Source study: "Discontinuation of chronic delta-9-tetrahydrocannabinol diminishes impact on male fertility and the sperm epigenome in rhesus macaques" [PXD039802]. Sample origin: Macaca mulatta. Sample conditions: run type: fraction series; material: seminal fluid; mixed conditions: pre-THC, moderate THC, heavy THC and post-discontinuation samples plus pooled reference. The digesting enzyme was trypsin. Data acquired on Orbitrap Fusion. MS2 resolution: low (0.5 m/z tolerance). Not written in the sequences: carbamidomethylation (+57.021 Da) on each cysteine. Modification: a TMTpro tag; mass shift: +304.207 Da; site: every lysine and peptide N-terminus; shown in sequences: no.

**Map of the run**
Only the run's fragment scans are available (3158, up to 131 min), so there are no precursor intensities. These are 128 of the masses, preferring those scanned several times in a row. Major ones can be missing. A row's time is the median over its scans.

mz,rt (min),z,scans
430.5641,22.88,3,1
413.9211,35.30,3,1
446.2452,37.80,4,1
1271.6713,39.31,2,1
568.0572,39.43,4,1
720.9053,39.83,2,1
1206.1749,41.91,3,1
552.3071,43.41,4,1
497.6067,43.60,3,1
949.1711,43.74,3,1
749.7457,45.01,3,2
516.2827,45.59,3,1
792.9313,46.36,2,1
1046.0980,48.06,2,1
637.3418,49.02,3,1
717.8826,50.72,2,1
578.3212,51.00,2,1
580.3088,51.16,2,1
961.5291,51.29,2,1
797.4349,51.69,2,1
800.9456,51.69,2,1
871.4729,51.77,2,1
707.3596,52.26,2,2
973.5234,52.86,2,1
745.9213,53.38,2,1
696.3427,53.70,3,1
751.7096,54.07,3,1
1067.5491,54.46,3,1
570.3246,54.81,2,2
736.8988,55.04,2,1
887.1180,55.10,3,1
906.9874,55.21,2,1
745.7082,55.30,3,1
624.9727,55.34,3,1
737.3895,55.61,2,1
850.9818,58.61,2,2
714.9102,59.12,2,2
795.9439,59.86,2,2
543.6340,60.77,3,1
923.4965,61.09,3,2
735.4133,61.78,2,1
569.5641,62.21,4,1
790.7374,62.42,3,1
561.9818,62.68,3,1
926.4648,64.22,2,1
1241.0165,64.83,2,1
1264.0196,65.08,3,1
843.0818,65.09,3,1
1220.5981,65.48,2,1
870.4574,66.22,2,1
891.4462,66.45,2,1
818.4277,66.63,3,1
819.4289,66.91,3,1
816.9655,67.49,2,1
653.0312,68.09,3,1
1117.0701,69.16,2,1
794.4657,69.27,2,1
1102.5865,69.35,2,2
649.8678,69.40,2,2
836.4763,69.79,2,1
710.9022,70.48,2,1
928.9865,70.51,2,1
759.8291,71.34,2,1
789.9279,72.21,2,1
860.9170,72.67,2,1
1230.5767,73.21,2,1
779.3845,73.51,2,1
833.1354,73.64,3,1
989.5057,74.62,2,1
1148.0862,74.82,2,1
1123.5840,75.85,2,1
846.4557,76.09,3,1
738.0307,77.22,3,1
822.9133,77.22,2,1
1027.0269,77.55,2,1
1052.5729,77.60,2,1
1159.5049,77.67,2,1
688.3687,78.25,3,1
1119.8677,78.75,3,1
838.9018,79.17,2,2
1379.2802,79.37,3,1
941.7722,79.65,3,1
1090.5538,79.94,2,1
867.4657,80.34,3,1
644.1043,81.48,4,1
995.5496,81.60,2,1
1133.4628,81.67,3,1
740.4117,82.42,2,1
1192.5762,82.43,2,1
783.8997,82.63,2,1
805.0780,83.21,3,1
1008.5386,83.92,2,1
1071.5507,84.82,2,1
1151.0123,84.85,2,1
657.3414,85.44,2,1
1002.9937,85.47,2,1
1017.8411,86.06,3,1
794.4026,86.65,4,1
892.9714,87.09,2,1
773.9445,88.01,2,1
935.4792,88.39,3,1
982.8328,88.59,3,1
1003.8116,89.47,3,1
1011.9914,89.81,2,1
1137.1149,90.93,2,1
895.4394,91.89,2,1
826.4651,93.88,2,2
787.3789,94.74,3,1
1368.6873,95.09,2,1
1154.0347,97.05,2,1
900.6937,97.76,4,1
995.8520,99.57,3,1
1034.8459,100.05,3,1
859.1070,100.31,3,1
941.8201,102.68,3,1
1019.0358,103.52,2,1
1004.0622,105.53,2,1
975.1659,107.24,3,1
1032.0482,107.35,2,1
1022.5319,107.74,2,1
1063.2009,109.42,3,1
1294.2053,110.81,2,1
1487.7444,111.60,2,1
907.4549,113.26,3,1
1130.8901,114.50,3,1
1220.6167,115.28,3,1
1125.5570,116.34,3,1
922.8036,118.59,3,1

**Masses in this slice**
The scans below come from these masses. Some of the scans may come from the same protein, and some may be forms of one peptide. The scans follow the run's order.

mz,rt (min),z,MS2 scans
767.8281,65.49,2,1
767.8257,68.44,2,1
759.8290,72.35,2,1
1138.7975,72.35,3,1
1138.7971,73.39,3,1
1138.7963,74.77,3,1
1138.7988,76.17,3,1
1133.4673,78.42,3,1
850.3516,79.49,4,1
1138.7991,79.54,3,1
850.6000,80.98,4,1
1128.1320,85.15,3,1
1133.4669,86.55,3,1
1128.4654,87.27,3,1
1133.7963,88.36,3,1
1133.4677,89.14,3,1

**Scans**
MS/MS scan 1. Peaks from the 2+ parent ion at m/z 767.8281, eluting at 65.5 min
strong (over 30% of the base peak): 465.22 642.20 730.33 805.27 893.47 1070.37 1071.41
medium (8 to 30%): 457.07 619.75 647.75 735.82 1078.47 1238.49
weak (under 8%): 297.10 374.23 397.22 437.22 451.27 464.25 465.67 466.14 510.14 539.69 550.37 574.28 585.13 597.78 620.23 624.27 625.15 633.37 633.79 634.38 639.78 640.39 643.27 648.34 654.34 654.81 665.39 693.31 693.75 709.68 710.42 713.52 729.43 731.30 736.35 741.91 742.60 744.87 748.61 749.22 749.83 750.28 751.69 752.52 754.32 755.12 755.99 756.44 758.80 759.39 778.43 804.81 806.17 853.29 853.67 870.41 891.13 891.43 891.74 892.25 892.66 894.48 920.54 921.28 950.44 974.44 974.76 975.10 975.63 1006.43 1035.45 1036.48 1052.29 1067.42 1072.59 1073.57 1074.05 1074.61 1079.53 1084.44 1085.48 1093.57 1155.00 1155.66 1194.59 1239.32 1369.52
Proposed peptide: CPPAYGQCM(ox)M (confidence 0.80); else CPPAYGQCMM(ox) (confidence 0.15)
Localization is not certain.
Marked peaks, taking the likeliest candidate: 297.10 is y2, 457.07 is y3, 585.13 is y4, 642.20 is y5, 805.27 is y6, 1070.37 is y9, 465.22 is b1, 730.33 is b4, 893.47 is b5, 950.44 is b6, 1078.47 is b7, 1238.49 is b8, 625.15 is y5-NH3, 437.22 is a1, 758.80 is prec-H2O(2+), 643.27 is y5 13C, 731.30 is b4 13C, 806.17 is y6 13C, 894.48 is b5 13C, 1071.41 is y9 13C, 1079.53 is b7 13C, 1239.32 is b8 13C

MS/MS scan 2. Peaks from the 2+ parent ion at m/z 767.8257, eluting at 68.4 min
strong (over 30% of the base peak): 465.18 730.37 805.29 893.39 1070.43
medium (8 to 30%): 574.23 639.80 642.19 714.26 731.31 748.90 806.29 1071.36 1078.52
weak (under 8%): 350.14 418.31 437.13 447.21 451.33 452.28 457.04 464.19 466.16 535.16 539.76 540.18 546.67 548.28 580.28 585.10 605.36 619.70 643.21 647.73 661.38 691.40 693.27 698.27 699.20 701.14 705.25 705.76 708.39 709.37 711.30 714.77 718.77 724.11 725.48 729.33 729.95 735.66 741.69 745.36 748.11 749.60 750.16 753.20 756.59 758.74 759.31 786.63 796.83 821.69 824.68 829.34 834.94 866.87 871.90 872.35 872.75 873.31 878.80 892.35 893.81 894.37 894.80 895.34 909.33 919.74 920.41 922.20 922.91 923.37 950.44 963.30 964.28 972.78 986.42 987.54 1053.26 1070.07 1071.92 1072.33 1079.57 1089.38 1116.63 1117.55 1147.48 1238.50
Proposed peptide: CPPAYGQCM(ox)M (confidence 0.98)
Marked peaks: 457.04 is y3, 585.10 is y4, 642.19 is y5, 805.29 is y6, 1070.43 is y9, 465.18 is b1, 730.37 is b4, 893.39 is b5, 950.44 is b6, 1078.52 is b7, 1238.50 is b8, 466.16 is b1 13C, 643.21 is y5 13C, 731.31 is b4 13C, 806.29 is y6 13C, 1071.36 is y9 13C, 1079.57 is b7 13C

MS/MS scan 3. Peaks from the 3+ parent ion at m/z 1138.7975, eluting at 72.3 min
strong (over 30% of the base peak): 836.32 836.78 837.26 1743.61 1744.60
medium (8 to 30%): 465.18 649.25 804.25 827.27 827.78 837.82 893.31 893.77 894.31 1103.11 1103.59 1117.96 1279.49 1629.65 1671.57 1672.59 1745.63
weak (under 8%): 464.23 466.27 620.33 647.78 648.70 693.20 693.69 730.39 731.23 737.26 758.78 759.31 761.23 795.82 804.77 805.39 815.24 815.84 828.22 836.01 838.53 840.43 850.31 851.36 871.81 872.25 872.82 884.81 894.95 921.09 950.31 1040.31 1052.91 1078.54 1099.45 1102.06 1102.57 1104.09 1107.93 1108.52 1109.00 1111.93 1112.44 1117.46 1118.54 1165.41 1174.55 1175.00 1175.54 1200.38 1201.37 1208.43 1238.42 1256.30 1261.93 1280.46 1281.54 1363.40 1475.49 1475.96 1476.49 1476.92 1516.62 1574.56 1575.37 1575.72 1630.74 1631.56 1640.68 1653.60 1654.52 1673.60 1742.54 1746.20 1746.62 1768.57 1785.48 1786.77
Compared with scan 2, the neutral mass is about 1879.73 Da heavier. Recurring here: that scan's b1, b4, b7 and b8.
Proposed peptide: CPPAYGQCM(ox)MLNPPNYCEM(ox)DGQCER (confidence 0.85); else CPPAYGQCMM(ox)LNPPNYCEM(ox)DGQCER (confidence 0.15)
Localization is not certain.
Marked peaks, taking the likeliest candidate: 464.23 is y3, 649.25 is y5, 1040.31 is y8, 1200.38 is y9, 1363.40 is y10, 1574.56 is y12, 1671.57 is y13, 836.32 is y13(2+), 893.77 is y14(2+), 1475.49 is y24(2+), 465.18 is b1, 730.39 is b4, 1078.54 is b7, 1238.42 is b8, 1516.62 is b10, 1629.65 is b11, 1743.61 is b12, 1107.93 is b16(2+), 827.27 is y13-H2O(2+), 466.27 is b1 13C, 731.23 is b4 13C, 1201.37 is y9 13C, 1575.37 is y12 13C, 1630.74 is b11 13C, 1672.59 is y13 13C, 1744.60 is b12 13C

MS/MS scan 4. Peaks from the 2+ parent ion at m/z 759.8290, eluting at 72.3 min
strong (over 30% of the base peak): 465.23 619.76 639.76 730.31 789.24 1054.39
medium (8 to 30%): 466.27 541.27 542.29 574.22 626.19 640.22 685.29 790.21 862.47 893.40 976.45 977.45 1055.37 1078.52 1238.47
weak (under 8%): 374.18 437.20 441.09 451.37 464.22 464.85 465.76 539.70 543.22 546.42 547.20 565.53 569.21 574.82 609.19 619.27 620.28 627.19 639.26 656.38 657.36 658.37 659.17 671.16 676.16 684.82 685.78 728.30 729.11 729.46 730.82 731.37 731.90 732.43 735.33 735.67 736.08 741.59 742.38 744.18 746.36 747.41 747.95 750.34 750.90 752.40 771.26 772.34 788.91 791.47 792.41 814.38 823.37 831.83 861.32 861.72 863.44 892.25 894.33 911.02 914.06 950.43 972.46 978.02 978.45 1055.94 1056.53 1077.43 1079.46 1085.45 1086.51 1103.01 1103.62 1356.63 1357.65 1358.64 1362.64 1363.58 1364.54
Against scan 2, this peptide measures about 15.99 Da lighter. Shared peaks include scan 2's b1, b4, b5, b6, b7 and b8. Shifted by that mass: that scan's y3 to 441.09, y4 to 569.21, y5 to 626.19, y6 to 789.24, y9 to 1054.39.
Proposed peptide: CPPAYGQCMM (confidence 0.99)
Marked peaks: 441.09 is y3, 569.21 is y4, 626.19 is y5, 789.24 is y6, 1054.39 is y9, 465.23 is b1, 730.31 is b4, 893.40 is b5, 950.43 is b6, 1078.52 is b7, 1238.47 is b8, 437.20 is a1, 750.90 is prec-H2O(2+), 627.19 is y5 13C, 790.21 is y6 13C, 894.33 is b5 13C, 1055.37 is y9 13C, 1079.46 is b7 13C

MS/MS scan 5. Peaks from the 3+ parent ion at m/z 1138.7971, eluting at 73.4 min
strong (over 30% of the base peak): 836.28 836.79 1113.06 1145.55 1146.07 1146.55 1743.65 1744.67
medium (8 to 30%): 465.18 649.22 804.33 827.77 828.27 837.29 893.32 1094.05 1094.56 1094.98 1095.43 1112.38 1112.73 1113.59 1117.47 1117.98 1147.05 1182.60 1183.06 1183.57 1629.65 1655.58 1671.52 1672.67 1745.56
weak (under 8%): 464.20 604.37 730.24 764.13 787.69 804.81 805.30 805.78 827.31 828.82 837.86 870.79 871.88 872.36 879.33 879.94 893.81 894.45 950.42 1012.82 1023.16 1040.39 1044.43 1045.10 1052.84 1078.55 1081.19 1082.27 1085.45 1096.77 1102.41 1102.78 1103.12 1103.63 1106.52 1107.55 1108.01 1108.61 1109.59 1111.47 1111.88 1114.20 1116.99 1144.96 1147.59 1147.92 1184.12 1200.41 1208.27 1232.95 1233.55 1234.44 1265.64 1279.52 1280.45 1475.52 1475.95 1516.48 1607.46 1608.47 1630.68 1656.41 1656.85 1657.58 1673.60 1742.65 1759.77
The same precursor as scan 3. Shared peaks include scan 3's b16(2+), y3, y5, y8, y9, y13, y13(2+) and y24(2+).
Proposed peptide: CPPAYGQCM(ox)MLNPPNYCEM(ox)DGQCER (confidence 0.55); else CPPAYGQCMM(ox)LNPPNYCEM(ox)DGQCER (confidence 0.40)
Localization is not certain.
Marked peaks, taking the likeliest candidate: 464.20 is y3, 649.22 is y5, 764.13 is y6, 1040.39 is y8, 1200.41 is y9, 787.69 is y12(2+), 1671.52 is y13, 836.28 is y13(2+), 1232.95 is y19(2+), 1475.52 is y24(2+), 465.18 is b1, 730.24 is b4, 950.42 is b6, 1078.55 is b7, 1516.48 is b10, 1629.65 is b11, 1743.65 is b12, 872.36 is b12(2+), 1108.01 is b16(2+), 827.77 is y13-NH3(2+) or y13-H2O(2+), 893.32 is b5 or y14(2+), 1630.68 is b11 13C, 1672.67 is y13 13C, 1744.67 is b12 13C

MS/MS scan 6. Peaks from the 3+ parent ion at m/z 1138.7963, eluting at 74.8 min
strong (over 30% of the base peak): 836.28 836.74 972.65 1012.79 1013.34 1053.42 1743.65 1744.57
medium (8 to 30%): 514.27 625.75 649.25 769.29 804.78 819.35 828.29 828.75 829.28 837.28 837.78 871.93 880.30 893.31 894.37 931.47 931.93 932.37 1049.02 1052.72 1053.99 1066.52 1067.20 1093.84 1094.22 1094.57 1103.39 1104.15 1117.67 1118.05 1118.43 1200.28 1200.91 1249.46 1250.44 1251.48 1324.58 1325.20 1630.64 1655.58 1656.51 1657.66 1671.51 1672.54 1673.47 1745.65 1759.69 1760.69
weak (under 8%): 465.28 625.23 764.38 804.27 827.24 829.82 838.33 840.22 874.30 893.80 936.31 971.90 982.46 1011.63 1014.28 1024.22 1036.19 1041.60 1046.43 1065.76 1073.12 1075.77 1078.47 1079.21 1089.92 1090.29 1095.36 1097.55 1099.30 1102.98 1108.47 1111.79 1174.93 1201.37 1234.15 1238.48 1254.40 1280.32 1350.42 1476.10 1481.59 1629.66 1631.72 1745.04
Proposed peptide: CPPAYGQCM(ox)MLNPPNYCEM(ox)DGQCER (confidence 0.50); else CPPAYGQCMM(ox)LNPPNYCEM(ox)DGQCER (confidence 0.35); else CPPAYGQCM(ox)M(ox)LNPPNYCEMDGQCER (confidence 0.05)
Localization is not certain.
Marked peaks, taking the likeliest candidate: 649.25 is y5, 764.38 is y6, 1200.28 is y9, 1671.51 is y13, 836.28 is y13(2+), 465.28 is b1, 1078.47 is b7, 1238.48 is b8, 1629.66 is b11, 1743.65 is b12, 893.31 is b5 or y14(2+), 1630.64 is b11 13C, 1672.54 is y13 13C, 1744.57 is b12 13C

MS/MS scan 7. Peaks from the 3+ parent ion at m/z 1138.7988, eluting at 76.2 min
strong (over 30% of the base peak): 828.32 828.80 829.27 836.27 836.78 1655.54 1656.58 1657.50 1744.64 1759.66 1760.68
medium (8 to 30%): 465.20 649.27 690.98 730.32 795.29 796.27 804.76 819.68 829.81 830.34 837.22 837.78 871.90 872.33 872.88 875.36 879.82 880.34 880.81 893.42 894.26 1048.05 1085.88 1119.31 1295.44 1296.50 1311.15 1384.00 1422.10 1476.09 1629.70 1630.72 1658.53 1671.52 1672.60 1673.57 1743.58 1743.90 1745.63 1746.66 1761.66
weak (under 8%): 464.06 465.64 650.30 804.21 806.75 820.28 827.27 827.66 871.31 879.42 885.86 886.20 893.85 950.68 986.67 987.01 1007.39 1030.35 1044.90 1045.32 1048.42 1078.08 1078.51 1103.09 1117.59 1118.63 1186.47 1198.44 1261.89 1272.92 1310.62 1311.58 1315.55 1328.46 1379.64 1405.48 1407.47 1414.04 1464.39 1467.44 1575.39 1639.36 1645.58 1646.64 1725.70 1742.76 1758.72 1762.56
Proposed peptide: CPPAYGQCM(ox)M(ox)LNPPNYCEMDGQCER (confidence 0.45); else CPPAYGQCM(ox)MLNPPNYCEM(ox)DGQCER (confidence 0.30); else CPPAYGQCMM(ox)LNPPNYCEM(ox)DGQCER (confidence 0.15)
Localization is not certain.
Marked peaks, taking the likeliest candidate: 464.06 is y3, 649.27 is y5, 1655.54 is y13, 828.80 is y13(2+), 465.20 is b1, 730.32 is b4, 893.42 is b5, 1078.51 is b7, 1645.58 is b11, 1759.66 is b12, 880.34 is b12(2+), 1384.00 is b20(2+), 875.36 is b5-H2O, 871.31 is b12-H2O(2+), 650.30 is y5 13C, 1646.64 is b11 13C, 1656.58 is y13 13C, 1760.68 is b12 13C

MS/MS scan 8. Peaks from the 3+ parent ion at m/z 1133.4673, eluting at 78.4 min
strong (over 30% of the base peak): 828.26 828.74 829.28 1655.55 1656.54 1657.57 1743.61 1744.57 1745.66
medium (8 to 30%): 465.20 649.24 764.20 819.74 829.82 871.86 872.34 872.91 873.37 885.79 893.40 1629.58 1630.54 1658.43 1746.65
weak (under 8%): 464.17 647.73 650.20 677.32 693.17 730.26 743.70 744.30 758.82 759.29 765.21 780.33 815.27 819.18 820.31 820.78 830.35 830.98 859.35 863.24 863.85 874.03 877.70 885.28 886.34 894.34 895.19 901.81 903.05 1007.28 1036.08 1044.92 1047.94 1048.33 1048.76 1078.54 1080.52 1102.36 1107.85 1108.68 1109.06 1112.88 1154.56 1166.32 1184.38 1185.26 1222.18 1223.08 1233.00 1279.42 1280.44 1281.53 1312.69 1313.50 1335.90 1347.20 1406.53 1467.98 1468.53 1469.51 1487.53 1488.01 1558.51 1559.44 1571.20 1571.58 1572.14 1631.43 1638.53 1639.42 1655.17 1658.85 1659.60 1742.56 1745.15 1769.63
Against scan 3, the neutral mass is about 15.99 Da lighter. The peaks in common include scan 3's b1, b4, b7, b11, b12, y3 and y5. Moved by the same mass, divided by the ion's charge: scan 3's y9 to 1184.38, y12 to 1558.51, y13 to 1655.55, y13(2+) to 828.74, y14(2+) to 885.79.
Proposed peptide: CPPAYGQCM(ox)MLNPPNYCEMDGQCER (confidence 0.75); else CPPAYGQCMM(ox)LNPPNYCEMDGQCER (confidence 0.25)
Localization is not certain.
Marked peaks, taking the likeliest candidate: 464.17 is y3, 649.24 is y5, 764.20 is y6, 1184.38 is y9, 1558.51 is y12, 1655.55 is y13, 828.74 is y13(2+), 1769.63 is y14, 885.79 is y14(2+), 465.20 is b1, 730.26 is b4, 893.40 is b5, 1078.54 is b7, 1629.58 is b11, 1743.61 is b12, 872.34 is b12(2+), 1166.32 is y9-H2O, 819.74 is y13-NH3(2+) or y13-H2O(2+), 650.20 is y5 13C, 765.21 is y6 13C, 894.34 is b5 13C, 1185.26 is y9 13C, 1559.44 is y12 13C, 1630.54 is b11 13C, 1656.54 is y13 13C, 1744.57 is b12 13C

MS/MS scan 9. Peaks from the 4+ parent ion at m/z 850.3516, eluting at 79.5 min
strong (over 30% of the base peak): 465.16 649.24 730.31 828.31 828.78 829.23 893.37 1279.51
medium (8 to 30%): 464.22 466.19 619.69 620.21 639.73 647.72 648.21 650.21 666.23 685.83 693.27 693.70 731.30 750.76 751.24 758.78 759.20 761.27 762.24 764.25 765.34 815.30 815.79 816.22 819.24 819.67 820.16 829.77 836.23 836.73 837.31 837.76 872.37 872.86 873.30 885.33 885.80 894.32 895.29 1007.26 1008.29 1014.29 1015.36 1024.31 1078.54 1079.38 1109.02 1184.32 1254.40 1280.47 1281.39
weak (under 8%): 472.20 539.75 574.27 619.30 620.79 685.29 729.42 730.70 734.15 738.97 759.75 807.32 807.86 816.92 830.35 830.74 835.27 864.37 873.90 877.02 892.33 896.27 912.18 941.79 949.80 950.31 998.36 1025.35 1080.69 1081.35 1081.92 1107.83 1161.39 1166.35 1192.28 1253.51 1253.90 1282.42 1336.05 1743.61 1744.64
Relative to scan 3, this peptide measures about 15.99 Da lighter. Shared peaks include that scan's b1, b4, b7, b12, y3 and y5. Moved by the same mass, divided by the ion's charge: that scan's y8 to 1024.31, y9 to 1184.32, y13(2+) to 828.31, y14(2+) to 885.33.
Proposed peptide: CPPAYGQCMM(ox)LNPPNYCEMDGQCER (confidence 0.70); else CPPAYGQCM(ox)MLNPPNYCEMDGQCER (confidence 0.30)
Localization is not certain.
Marked peaks, taking the likeliest candidate: 464.22 is y3, 649.24 is y5, 764.25 is y6, 895.29 is y7, 1024.31 is y8, 1184.32 is y9, 828.31 is y13(2+), 885.33 is y14(2+), 941.79 is y15(2+), 1015.36 is y16(2+), 1081.35 is y17(2+), 1161.39 is y18(2+), 1253.90 is y20(2+), 465.16 is b1, 730.31 is b4, 893.37 is b5, 950.31 is b6, 1078.54 is b7, 1743.61 is b12, 872.86 is b12(2+), 574.27 is y4-H2O, 1166.35 is y9-H2O, 819.24 is y13-H2O(2+), 466.19 is b1 13C, 650.21 is y5 13C, 765.34 is y6 13C, 894.32 is b5 13C, 896.27 is y7 13C, 1025.35 is y8 13C, 1079.38 is b7 13C, 1744.64 is b12 13C

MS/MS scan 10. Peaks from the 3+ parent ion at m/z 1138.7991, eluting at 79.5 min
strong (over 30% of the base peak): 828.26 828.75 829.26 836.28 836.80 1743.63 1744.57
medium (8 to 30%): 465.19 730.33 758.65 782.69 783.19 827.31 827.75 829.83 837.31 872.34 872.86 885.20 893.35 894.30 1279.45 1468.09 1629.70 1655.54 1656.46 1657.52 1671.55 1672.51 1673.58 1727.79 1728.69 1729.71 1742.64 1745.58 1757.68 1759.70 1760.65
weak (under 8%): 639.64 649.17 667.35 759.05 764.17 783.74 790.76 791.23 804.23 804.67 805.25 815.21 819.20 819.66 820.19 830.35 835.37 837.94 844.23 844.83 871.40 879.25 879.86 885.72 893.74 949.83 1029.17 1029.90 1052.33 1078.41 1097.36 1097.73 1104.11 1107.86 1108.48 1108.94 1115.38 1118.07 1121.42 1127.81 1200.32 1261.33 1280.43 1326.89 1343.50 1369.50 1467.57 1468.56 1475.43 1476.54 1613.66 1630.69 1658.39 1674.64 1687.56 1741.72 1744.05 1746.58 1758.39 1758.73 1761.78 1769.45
Same precursor as scan 3, but 7 min later. A modification may sit on another residue here, which would move the fragments between the two sites. Shared peaks include that scan's b7, b11, b12, y5, y9, y13, y13(2+) and y24(2+).
Proposed peptide: CPPAYGQCMM(ox)LNPPNYCEM(ox)DGQCER (confidence 0.55); else CPPAYGQCM(ox)MLNPPNYCEM(ox)DGQCER (confidence 0.30)
Localization is not certain.
Marked peaks, taking the likeliest candidate: 649.17 is y5, 764.17 is y6, 1200.32 is y9, 1671.55 is y13, 836.28 is y13(2+), 949.83 is y15(2+), 1261.33 is y20(2+), 1475.43 is y24(2+), 465.19 is b1, 730.33 is b4, 1078.41 is b7, 1369.50 is b9, 1629.70 is b11, 1743.63 is b12, 872.34 is b12(2+), 827.31 is y13-H2O(2+), 893.35 is b5 or y14(2+), 1630.69 is b11 13C, 1672.51 is y13 13C

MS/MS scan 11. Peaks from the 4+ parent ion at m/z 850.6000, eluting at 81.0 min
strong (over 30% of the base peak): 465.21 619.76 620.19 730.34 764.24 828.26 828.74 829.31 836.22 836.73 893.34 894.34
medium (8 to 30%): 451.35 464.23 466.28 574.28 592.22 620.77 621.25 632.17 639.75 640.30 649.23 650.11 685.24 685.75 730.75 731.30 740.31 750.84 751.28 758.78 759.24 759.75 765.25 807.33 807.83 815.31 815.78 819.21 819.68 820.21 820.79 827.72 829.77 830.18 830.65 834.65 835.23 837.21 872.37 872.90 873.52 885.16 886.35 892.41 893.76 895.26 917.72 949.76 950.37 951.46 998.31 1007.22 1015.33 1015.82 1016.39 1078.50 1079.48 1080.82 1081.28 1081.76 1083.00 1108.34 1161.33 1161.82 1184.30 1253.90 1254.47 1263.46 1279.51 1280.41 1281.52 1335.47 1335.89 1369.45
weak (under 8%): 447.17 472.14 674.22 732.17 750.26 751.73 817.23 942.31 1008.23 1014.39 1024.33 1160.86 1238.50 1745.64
Proposed peptide: CPPAYGQCMM(ox)LNPPNYCEMDGQCER with an M+1 precursor (confidence 0.60); else CPPAYGQCMM(ox)LN(deam)PPNYCEMDGQCER (confidence 0.15); else CPPAYGQCMM(ox)LNPPN(deam)YCEMDGQCER (confidence 0.05); else other (confidence 0.20)
Marked peaks, taking the likeliest candidate: 464.23 is y3, 592.22 is y4, 649.23 is y5, 764.24 is y6, 895.26 is y7, 1024.33 is y8, 1184.30 is y9, 674.22 is y10(2+), 828.26 is y13(2+), 942.31 is y15(2+), 1015.82 is y16(2+), 1080.82 is y17(2+), 1160.86 is y18(2+), 1253.90 is y20(2+), 1335.47 is y21(2+), 465.21 is b1, 730.34 is b4, 893.34 is b5, 950.37 is b6, 1078.50 is b7, 1238.50 is b8, 619.76 is b8(2+), 872.37 is b12(2+), 632.17 is y5-NH3, 466.28 is b1 13C, 765.25 is y6 13C, 951.46 is b6 13C, 1079.48 is b7 13C

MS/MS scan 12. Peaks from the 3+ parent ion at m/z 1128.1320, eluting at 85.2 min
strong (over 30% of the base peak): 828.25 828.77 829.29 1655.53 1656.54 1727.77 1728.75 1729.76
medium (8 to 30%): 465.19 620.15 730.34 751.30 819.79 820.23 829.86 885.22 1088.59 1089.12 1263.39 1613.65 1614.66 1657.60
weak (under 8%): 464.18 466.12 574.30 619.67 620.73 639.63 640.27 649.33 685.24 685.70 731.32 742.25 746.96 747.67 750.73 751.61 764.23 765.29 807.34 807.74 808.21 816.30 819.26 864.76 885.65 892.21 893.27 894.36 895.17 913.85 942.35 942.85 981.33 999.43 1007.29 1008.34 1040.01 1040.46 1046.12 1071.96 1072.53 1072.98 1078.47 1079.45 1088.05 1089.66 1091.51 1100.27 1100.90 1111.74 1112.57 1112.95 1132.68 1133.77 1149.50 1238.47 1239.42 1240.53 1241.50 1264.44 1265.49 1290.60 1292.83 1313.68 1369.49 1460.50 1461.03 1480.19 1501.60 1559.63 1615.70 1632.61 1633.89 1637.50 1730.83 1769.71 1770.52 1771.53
Relative to scan 3, the neutral mass is about 32.00 Da lighter. Recurring here: scan 3's b1, b4, b7, b8, y3 and y5.
Proposed peptide: CPPAYGQCMMLNPPNYCEMDGQCER (confidence 0.99)
Marked peaks: 464.18 is y3, 649.33 is y5, 764.23 is y6, 1655.53 is y13, 828.77 is y13(2+), 1769.71 is y14, 885.22 is y14(2+), 1072.98 is y17(2+), 465.19 is b1, 730.34 is b4, 1078.47 is b7, 1238.47 is b8, 1369.49 is b9, 751.30 is b10(2+), 1613.65 is b11, 1727.77 is b12, 820.23 is y13-NH3(2+), 466.12 is b1 13C, 1079.45 is b7 13C, 1614.66 is b11 13C, 1656.54 is y13 13C, 1728.75 is b12 13C, 1770.52 is y14 13C

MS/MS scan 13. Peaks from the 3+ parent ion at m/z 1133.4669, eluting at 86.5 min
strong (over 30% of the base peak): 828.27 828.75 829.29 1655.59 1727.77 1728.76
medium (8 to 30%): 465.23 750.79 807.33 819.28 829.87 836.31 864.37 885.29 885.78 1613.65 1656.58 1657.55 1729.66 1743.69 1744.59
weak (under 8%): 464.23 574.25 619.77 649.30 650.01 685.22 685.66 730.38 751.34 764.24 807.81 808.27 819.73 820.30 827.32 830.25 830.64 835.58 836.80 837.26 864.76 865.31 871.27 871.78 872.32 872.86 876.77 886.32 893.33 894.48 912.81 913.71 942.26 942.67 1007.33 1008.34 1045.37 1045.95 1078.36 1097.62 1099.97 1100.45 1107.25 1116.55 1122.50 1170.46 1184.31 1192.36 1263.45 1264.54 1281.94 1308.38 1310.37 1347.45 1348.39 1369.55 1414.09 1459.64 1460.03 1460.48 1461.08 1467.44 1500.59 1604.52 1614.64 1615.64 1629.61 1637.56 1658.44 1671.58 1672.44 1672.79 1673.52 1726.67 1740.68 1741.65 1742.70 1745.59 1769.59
Compared with scan 3, the neutral mass is about 15.99 Da lighter. Recurring here: scan 3's b1, b4, b11, b12, y3 and y5. Moved by the same mass, divided by the ion's charge: that scan's y9 to 1184.31, y10 to 1347.45, y13 to 1655.59, y13(2+) to 828.27, y14(2+) to 885.29.
Proposed peptide: CPPAYGQCMM(ox)LNPPNYCEMDGQCER (confidence 0.75); else CPPAYGQCM(ox)MLNPPNYCEMDGQCER (confidence 0.10); else CPPAYGQCMMLNPPNYCEM(ox)DGQCER (confidence 0.10)
Localization is not certain.
Marked peaks, taking the likeliest candidate: 464.23 is y3, 649.30 is y5, 764.24 is y6, 1184.31 is y9, 1347.45 is y10, 1655.59 is y13, 828.27 is y13(2+), 1769.59 is y14, 885.29 is y14(2+), 465.23 is b1, 730.38 is b4, 893.33 is b5, 1369.55 is b9, 1629.61 is b11, 1743.69 is b12, 574.25 is y4-H2O, 819.28 is y13-H2O(2+), 1348.39 is y10 13C, 1656.58 is y13 13C, 1744.59 is b12 13C

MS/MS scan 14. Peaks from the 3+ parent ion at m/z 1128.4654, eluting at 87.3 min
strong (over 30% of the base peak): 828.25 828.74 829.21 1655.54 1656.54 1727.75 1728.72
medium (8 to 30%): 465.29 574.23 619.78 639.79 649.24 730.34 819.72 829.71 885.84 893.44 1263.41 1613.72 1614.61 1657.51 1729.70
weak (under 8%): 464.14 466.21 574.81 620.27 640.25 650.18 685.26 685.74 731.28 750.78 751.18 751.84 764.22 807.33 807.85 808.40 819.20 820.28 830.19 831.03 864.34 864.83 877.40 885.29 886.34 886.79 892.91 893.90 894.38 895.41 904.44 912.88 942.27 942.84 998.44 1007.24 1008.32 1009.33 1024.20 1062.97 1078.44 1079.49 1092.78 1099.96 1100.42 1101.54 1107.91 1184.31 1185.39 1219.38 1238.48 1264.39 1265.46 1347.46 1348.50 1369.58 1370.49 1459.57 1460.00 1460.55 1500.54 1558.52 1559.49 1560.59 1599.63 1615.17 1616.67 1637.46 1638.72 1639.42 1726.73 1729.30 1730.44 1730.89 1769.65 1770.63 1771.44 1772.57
Proposed peptide: CPPAYGQCMMLNPPNYCEMDGQCER with an M+1 precursor (confidence 0.45); else CPPAYGQCMMLNPPN(deam)YCEMDGQCER (confidence 0.30); else CPPAYGQCMMLN(deam)PPNYCEMDGQCER (confidence 0.10); else other (confidence 0.15)
Marked peaks, taking the likeliest candidate: 464.14 is y3, 649.24 is y5, 764.22 is y6, 895.41 is y7, 1184.31 is y9, 1347.46 is y10, 1558.52 is y12, 1655.54 is y13, 828.74 is y13(2+), 1769.65 is y14, 885.29 is y14(2+), 1459.57 is y24(2+), 465.29 is b1, 730.34 is b4, 893.44 is b5, 1078.44 is b7, 1238.48 is b8, 619.78 is b8(2+), 1369.58 is b9, 1500.54 is b10, 1613.72 is b11, 1727.75 is b12, 864.34 is b12(2+), 912.88 is b13(2+), 1099.96 is b16(2+), 574.23 is y4-H2O, 819.72 is y13-NH3(2+) or y13-H2O(2+), 466.21 is b1 13C, 650.18 is y5 13C, 1079.49 is b7 13C, 1185.39 is y9 13C, 1348.50 is y10 13C, 1370.49 is b9 13C, 1614.61 is b11 13C, 1656.54 is y13 13C, 1728.72 is b12 13C, 1770.63 is y14 13C

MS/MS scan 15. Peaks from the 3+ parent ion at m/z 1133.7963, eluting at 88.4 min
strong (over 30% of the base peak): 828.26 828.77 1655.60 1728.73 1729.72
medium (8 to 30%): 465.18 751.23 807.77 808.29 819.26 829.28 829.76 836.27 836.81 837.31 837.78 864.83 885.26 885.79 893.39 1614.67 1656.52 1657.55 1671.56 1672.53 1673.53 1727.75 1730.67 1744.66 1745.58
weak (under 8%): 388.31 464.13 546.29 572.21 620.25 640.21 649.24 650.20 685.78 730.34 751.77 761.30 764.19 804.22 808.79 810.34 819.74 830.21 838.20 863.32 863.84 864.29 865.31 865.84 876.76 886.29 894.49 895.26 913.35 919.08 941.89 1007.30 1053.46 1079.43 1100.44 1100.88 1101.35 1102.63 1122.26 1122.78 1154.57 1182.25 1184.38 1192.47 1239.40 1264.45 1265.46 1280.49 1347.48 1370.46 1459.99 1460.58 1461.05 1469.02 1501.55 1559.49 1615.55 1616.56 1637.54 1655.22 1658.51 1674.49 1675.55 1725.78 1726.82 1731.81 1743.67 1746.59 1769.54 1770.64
Against scan 3, this peptide measures about 15.00 Da lighter. Shared peaks include that scan's b1, b4, y3, y5, y13 and y13(2+). Moved by the same mass, divided by the ion's charge: that scan's b10 to 1501.55, b11 to 1614.67, b12 to 1728.73, b16(2+) to 1100.44.
Proposed peptide: CPPAYGQ(deam)CMMLNPPNYCEM(ox)DGQCER (confidence 0.75); else CPPAYGQ(deam)CMM(ox)LNPPNYCEMDGQCER (confidence 0.20)
Localization is not certain.
Marked peaks, taking the likeliest candidate: 464.13 is y3, 649.24 is y5, 764.19 is y6, 1671.56 is y13, 836.27 is y13(2+), 465.18 is b1, 730.34 is b4, 1079.43 is b7, 1239.40 is b8, 1370.46 is b9, 1501.55 is b10, 751.23 is b10(2+), 1614.67 is b11, 807.77 is b11(2+), 1728.73 is b12, 864.83 is b12(2+), 913.35 is b13(2+), 1100.44 is b16(2+), 893.39 is b5 or y14(2+), 650.20 is y5 13C, 1615.55 is b11 13C, 1729.72 is b12 13C

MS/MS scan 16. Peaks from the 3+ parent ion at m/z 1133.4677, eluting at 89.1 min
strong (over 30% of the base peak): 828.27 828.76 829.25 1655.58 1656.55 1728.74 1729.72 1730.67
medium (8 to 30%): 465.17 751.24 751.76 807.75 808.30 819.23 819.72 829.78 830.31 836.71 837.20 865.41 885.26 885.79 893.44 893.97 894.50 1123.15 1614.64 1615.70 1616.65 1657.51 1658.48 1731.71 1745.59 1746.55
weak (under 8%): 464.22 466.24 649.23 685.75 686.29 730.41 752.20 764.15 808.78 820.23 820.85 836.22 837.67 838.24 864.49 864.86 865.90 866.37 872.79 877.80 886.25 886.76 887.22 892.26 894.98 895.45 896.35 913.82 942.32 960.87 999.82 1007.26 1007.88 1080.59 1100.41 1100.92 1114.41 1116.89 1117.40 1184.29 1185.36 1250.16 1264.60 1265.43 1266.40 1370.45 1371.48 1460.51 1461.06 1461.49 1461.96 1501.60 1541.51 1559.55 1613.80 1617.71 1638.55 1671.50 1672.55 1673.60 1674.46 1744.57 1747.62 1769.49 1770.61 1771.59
Relative to scan 3, the neutral mass is about 15.99 Da lighter. Recurring here: scan 3's b1, b4, y3 and y5. Shifted by that mass, divided by the ion's charge: scan 3's y9 to 1184.29, y13 to 1655.58, y13(2+) to 828.76, y14(2+) to 885.79.
Proposed peptide: CPPAYGQCMM(ox)LNPPNYCEMDGQCER (confidence 0.55); else CPPAYGQCM(ox)MLNPPNYCEMDGQCER (confidence 0.45)
Localization is not certain.
Marked peaks, taking the likeliest candidate: 464.22 is y3, 649.23 is y5, 764.15 is y6, 1184.29 is y9, 1461.49 is y11, 1655.58 is y13, 828.76 is y13(2+), 1769.49 is y14, 885.79 is y14(2+), 1370.45 is y22(2+), 465.17 is b1, 730.41 is b4, 893.44 is b5, 819.23 is y13-H2O(2+), 865.41 is a5, 1185.36 is y9 13C

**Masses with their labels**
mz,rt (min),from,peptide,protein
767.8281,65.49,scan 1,CPPAYGQCM(ox)M (site uncertain),SLPI
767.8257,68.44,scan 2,CPPAYGQCM(ox)M,SLPI
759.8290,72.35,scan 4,CPPAYGQCMM,SLPI
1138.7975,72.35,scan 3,CPPAYGQCM(ox)MLNPPNYCEM(ox)DGQCER (site uncertain),SLPI
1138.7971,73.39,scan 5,CPPAYGQCM(ox)MLNPPNYCEM(ox)DGQCER (site uncertain),SLPI
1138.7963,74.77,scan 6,CPPAYGQCM(ox)MLNPPNYCEM(ox)DGQCER (site uncertain),SLPI
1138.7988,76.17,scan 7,CPPAYGQCM(ox)M(ox)LNPPNYCEMDGQCER (site uncertain),SLPI
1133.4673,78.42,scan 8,CPPAYGQCM(ox)MLNPPNYCEMDGQCER (site uncertain),SLPI
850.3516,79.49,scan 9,CPPAYGQCMM(ox)LNPPNYCEMDGQCER (site uncertain),SLPI
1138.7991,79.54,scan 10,CPPAYGQCMM(ox)LNPPNYCEM(ox)DGQCER (site uncertain),SLPI
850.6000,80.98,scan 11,CPPAYGQCMM(ox)LNPPNYCEMDGQCER with an M+1 precursor (modification uncertain),SLPI
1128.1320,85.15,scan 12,CPPAYGQCMMLNPPNYCEMDGQCER,SLPI
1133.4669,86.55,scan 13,CPPAYGQCMM(ox)LNPPNYCEMDGQCER (site uncertain),SLPI
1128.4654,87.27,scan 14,CPPAYGQCMMLNPPNYCEMDGQCER with an M+1 precursor (modification uncertain),SLPI
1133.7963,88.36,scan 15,CPPAYGQ(deam)CMMLNPPNYCEM(ox)DGQCER (site uncertain),SLPI
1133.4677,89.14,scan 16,CPPAYGQCMM(ox)LNPPNYCEMDGQCER (site uncertain),SLPI

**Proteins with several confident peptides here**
- Scans 1, 2, 3, 4, 5, 6, 7, 8, 9, 10, 11, 12, 13, 14, 15 and 16: 2 peptides of WAP four-disulfide core domain protein 5 (SLPI, A0A5F7ZQ54). These scans cover residues 89-113 of its 132 residues.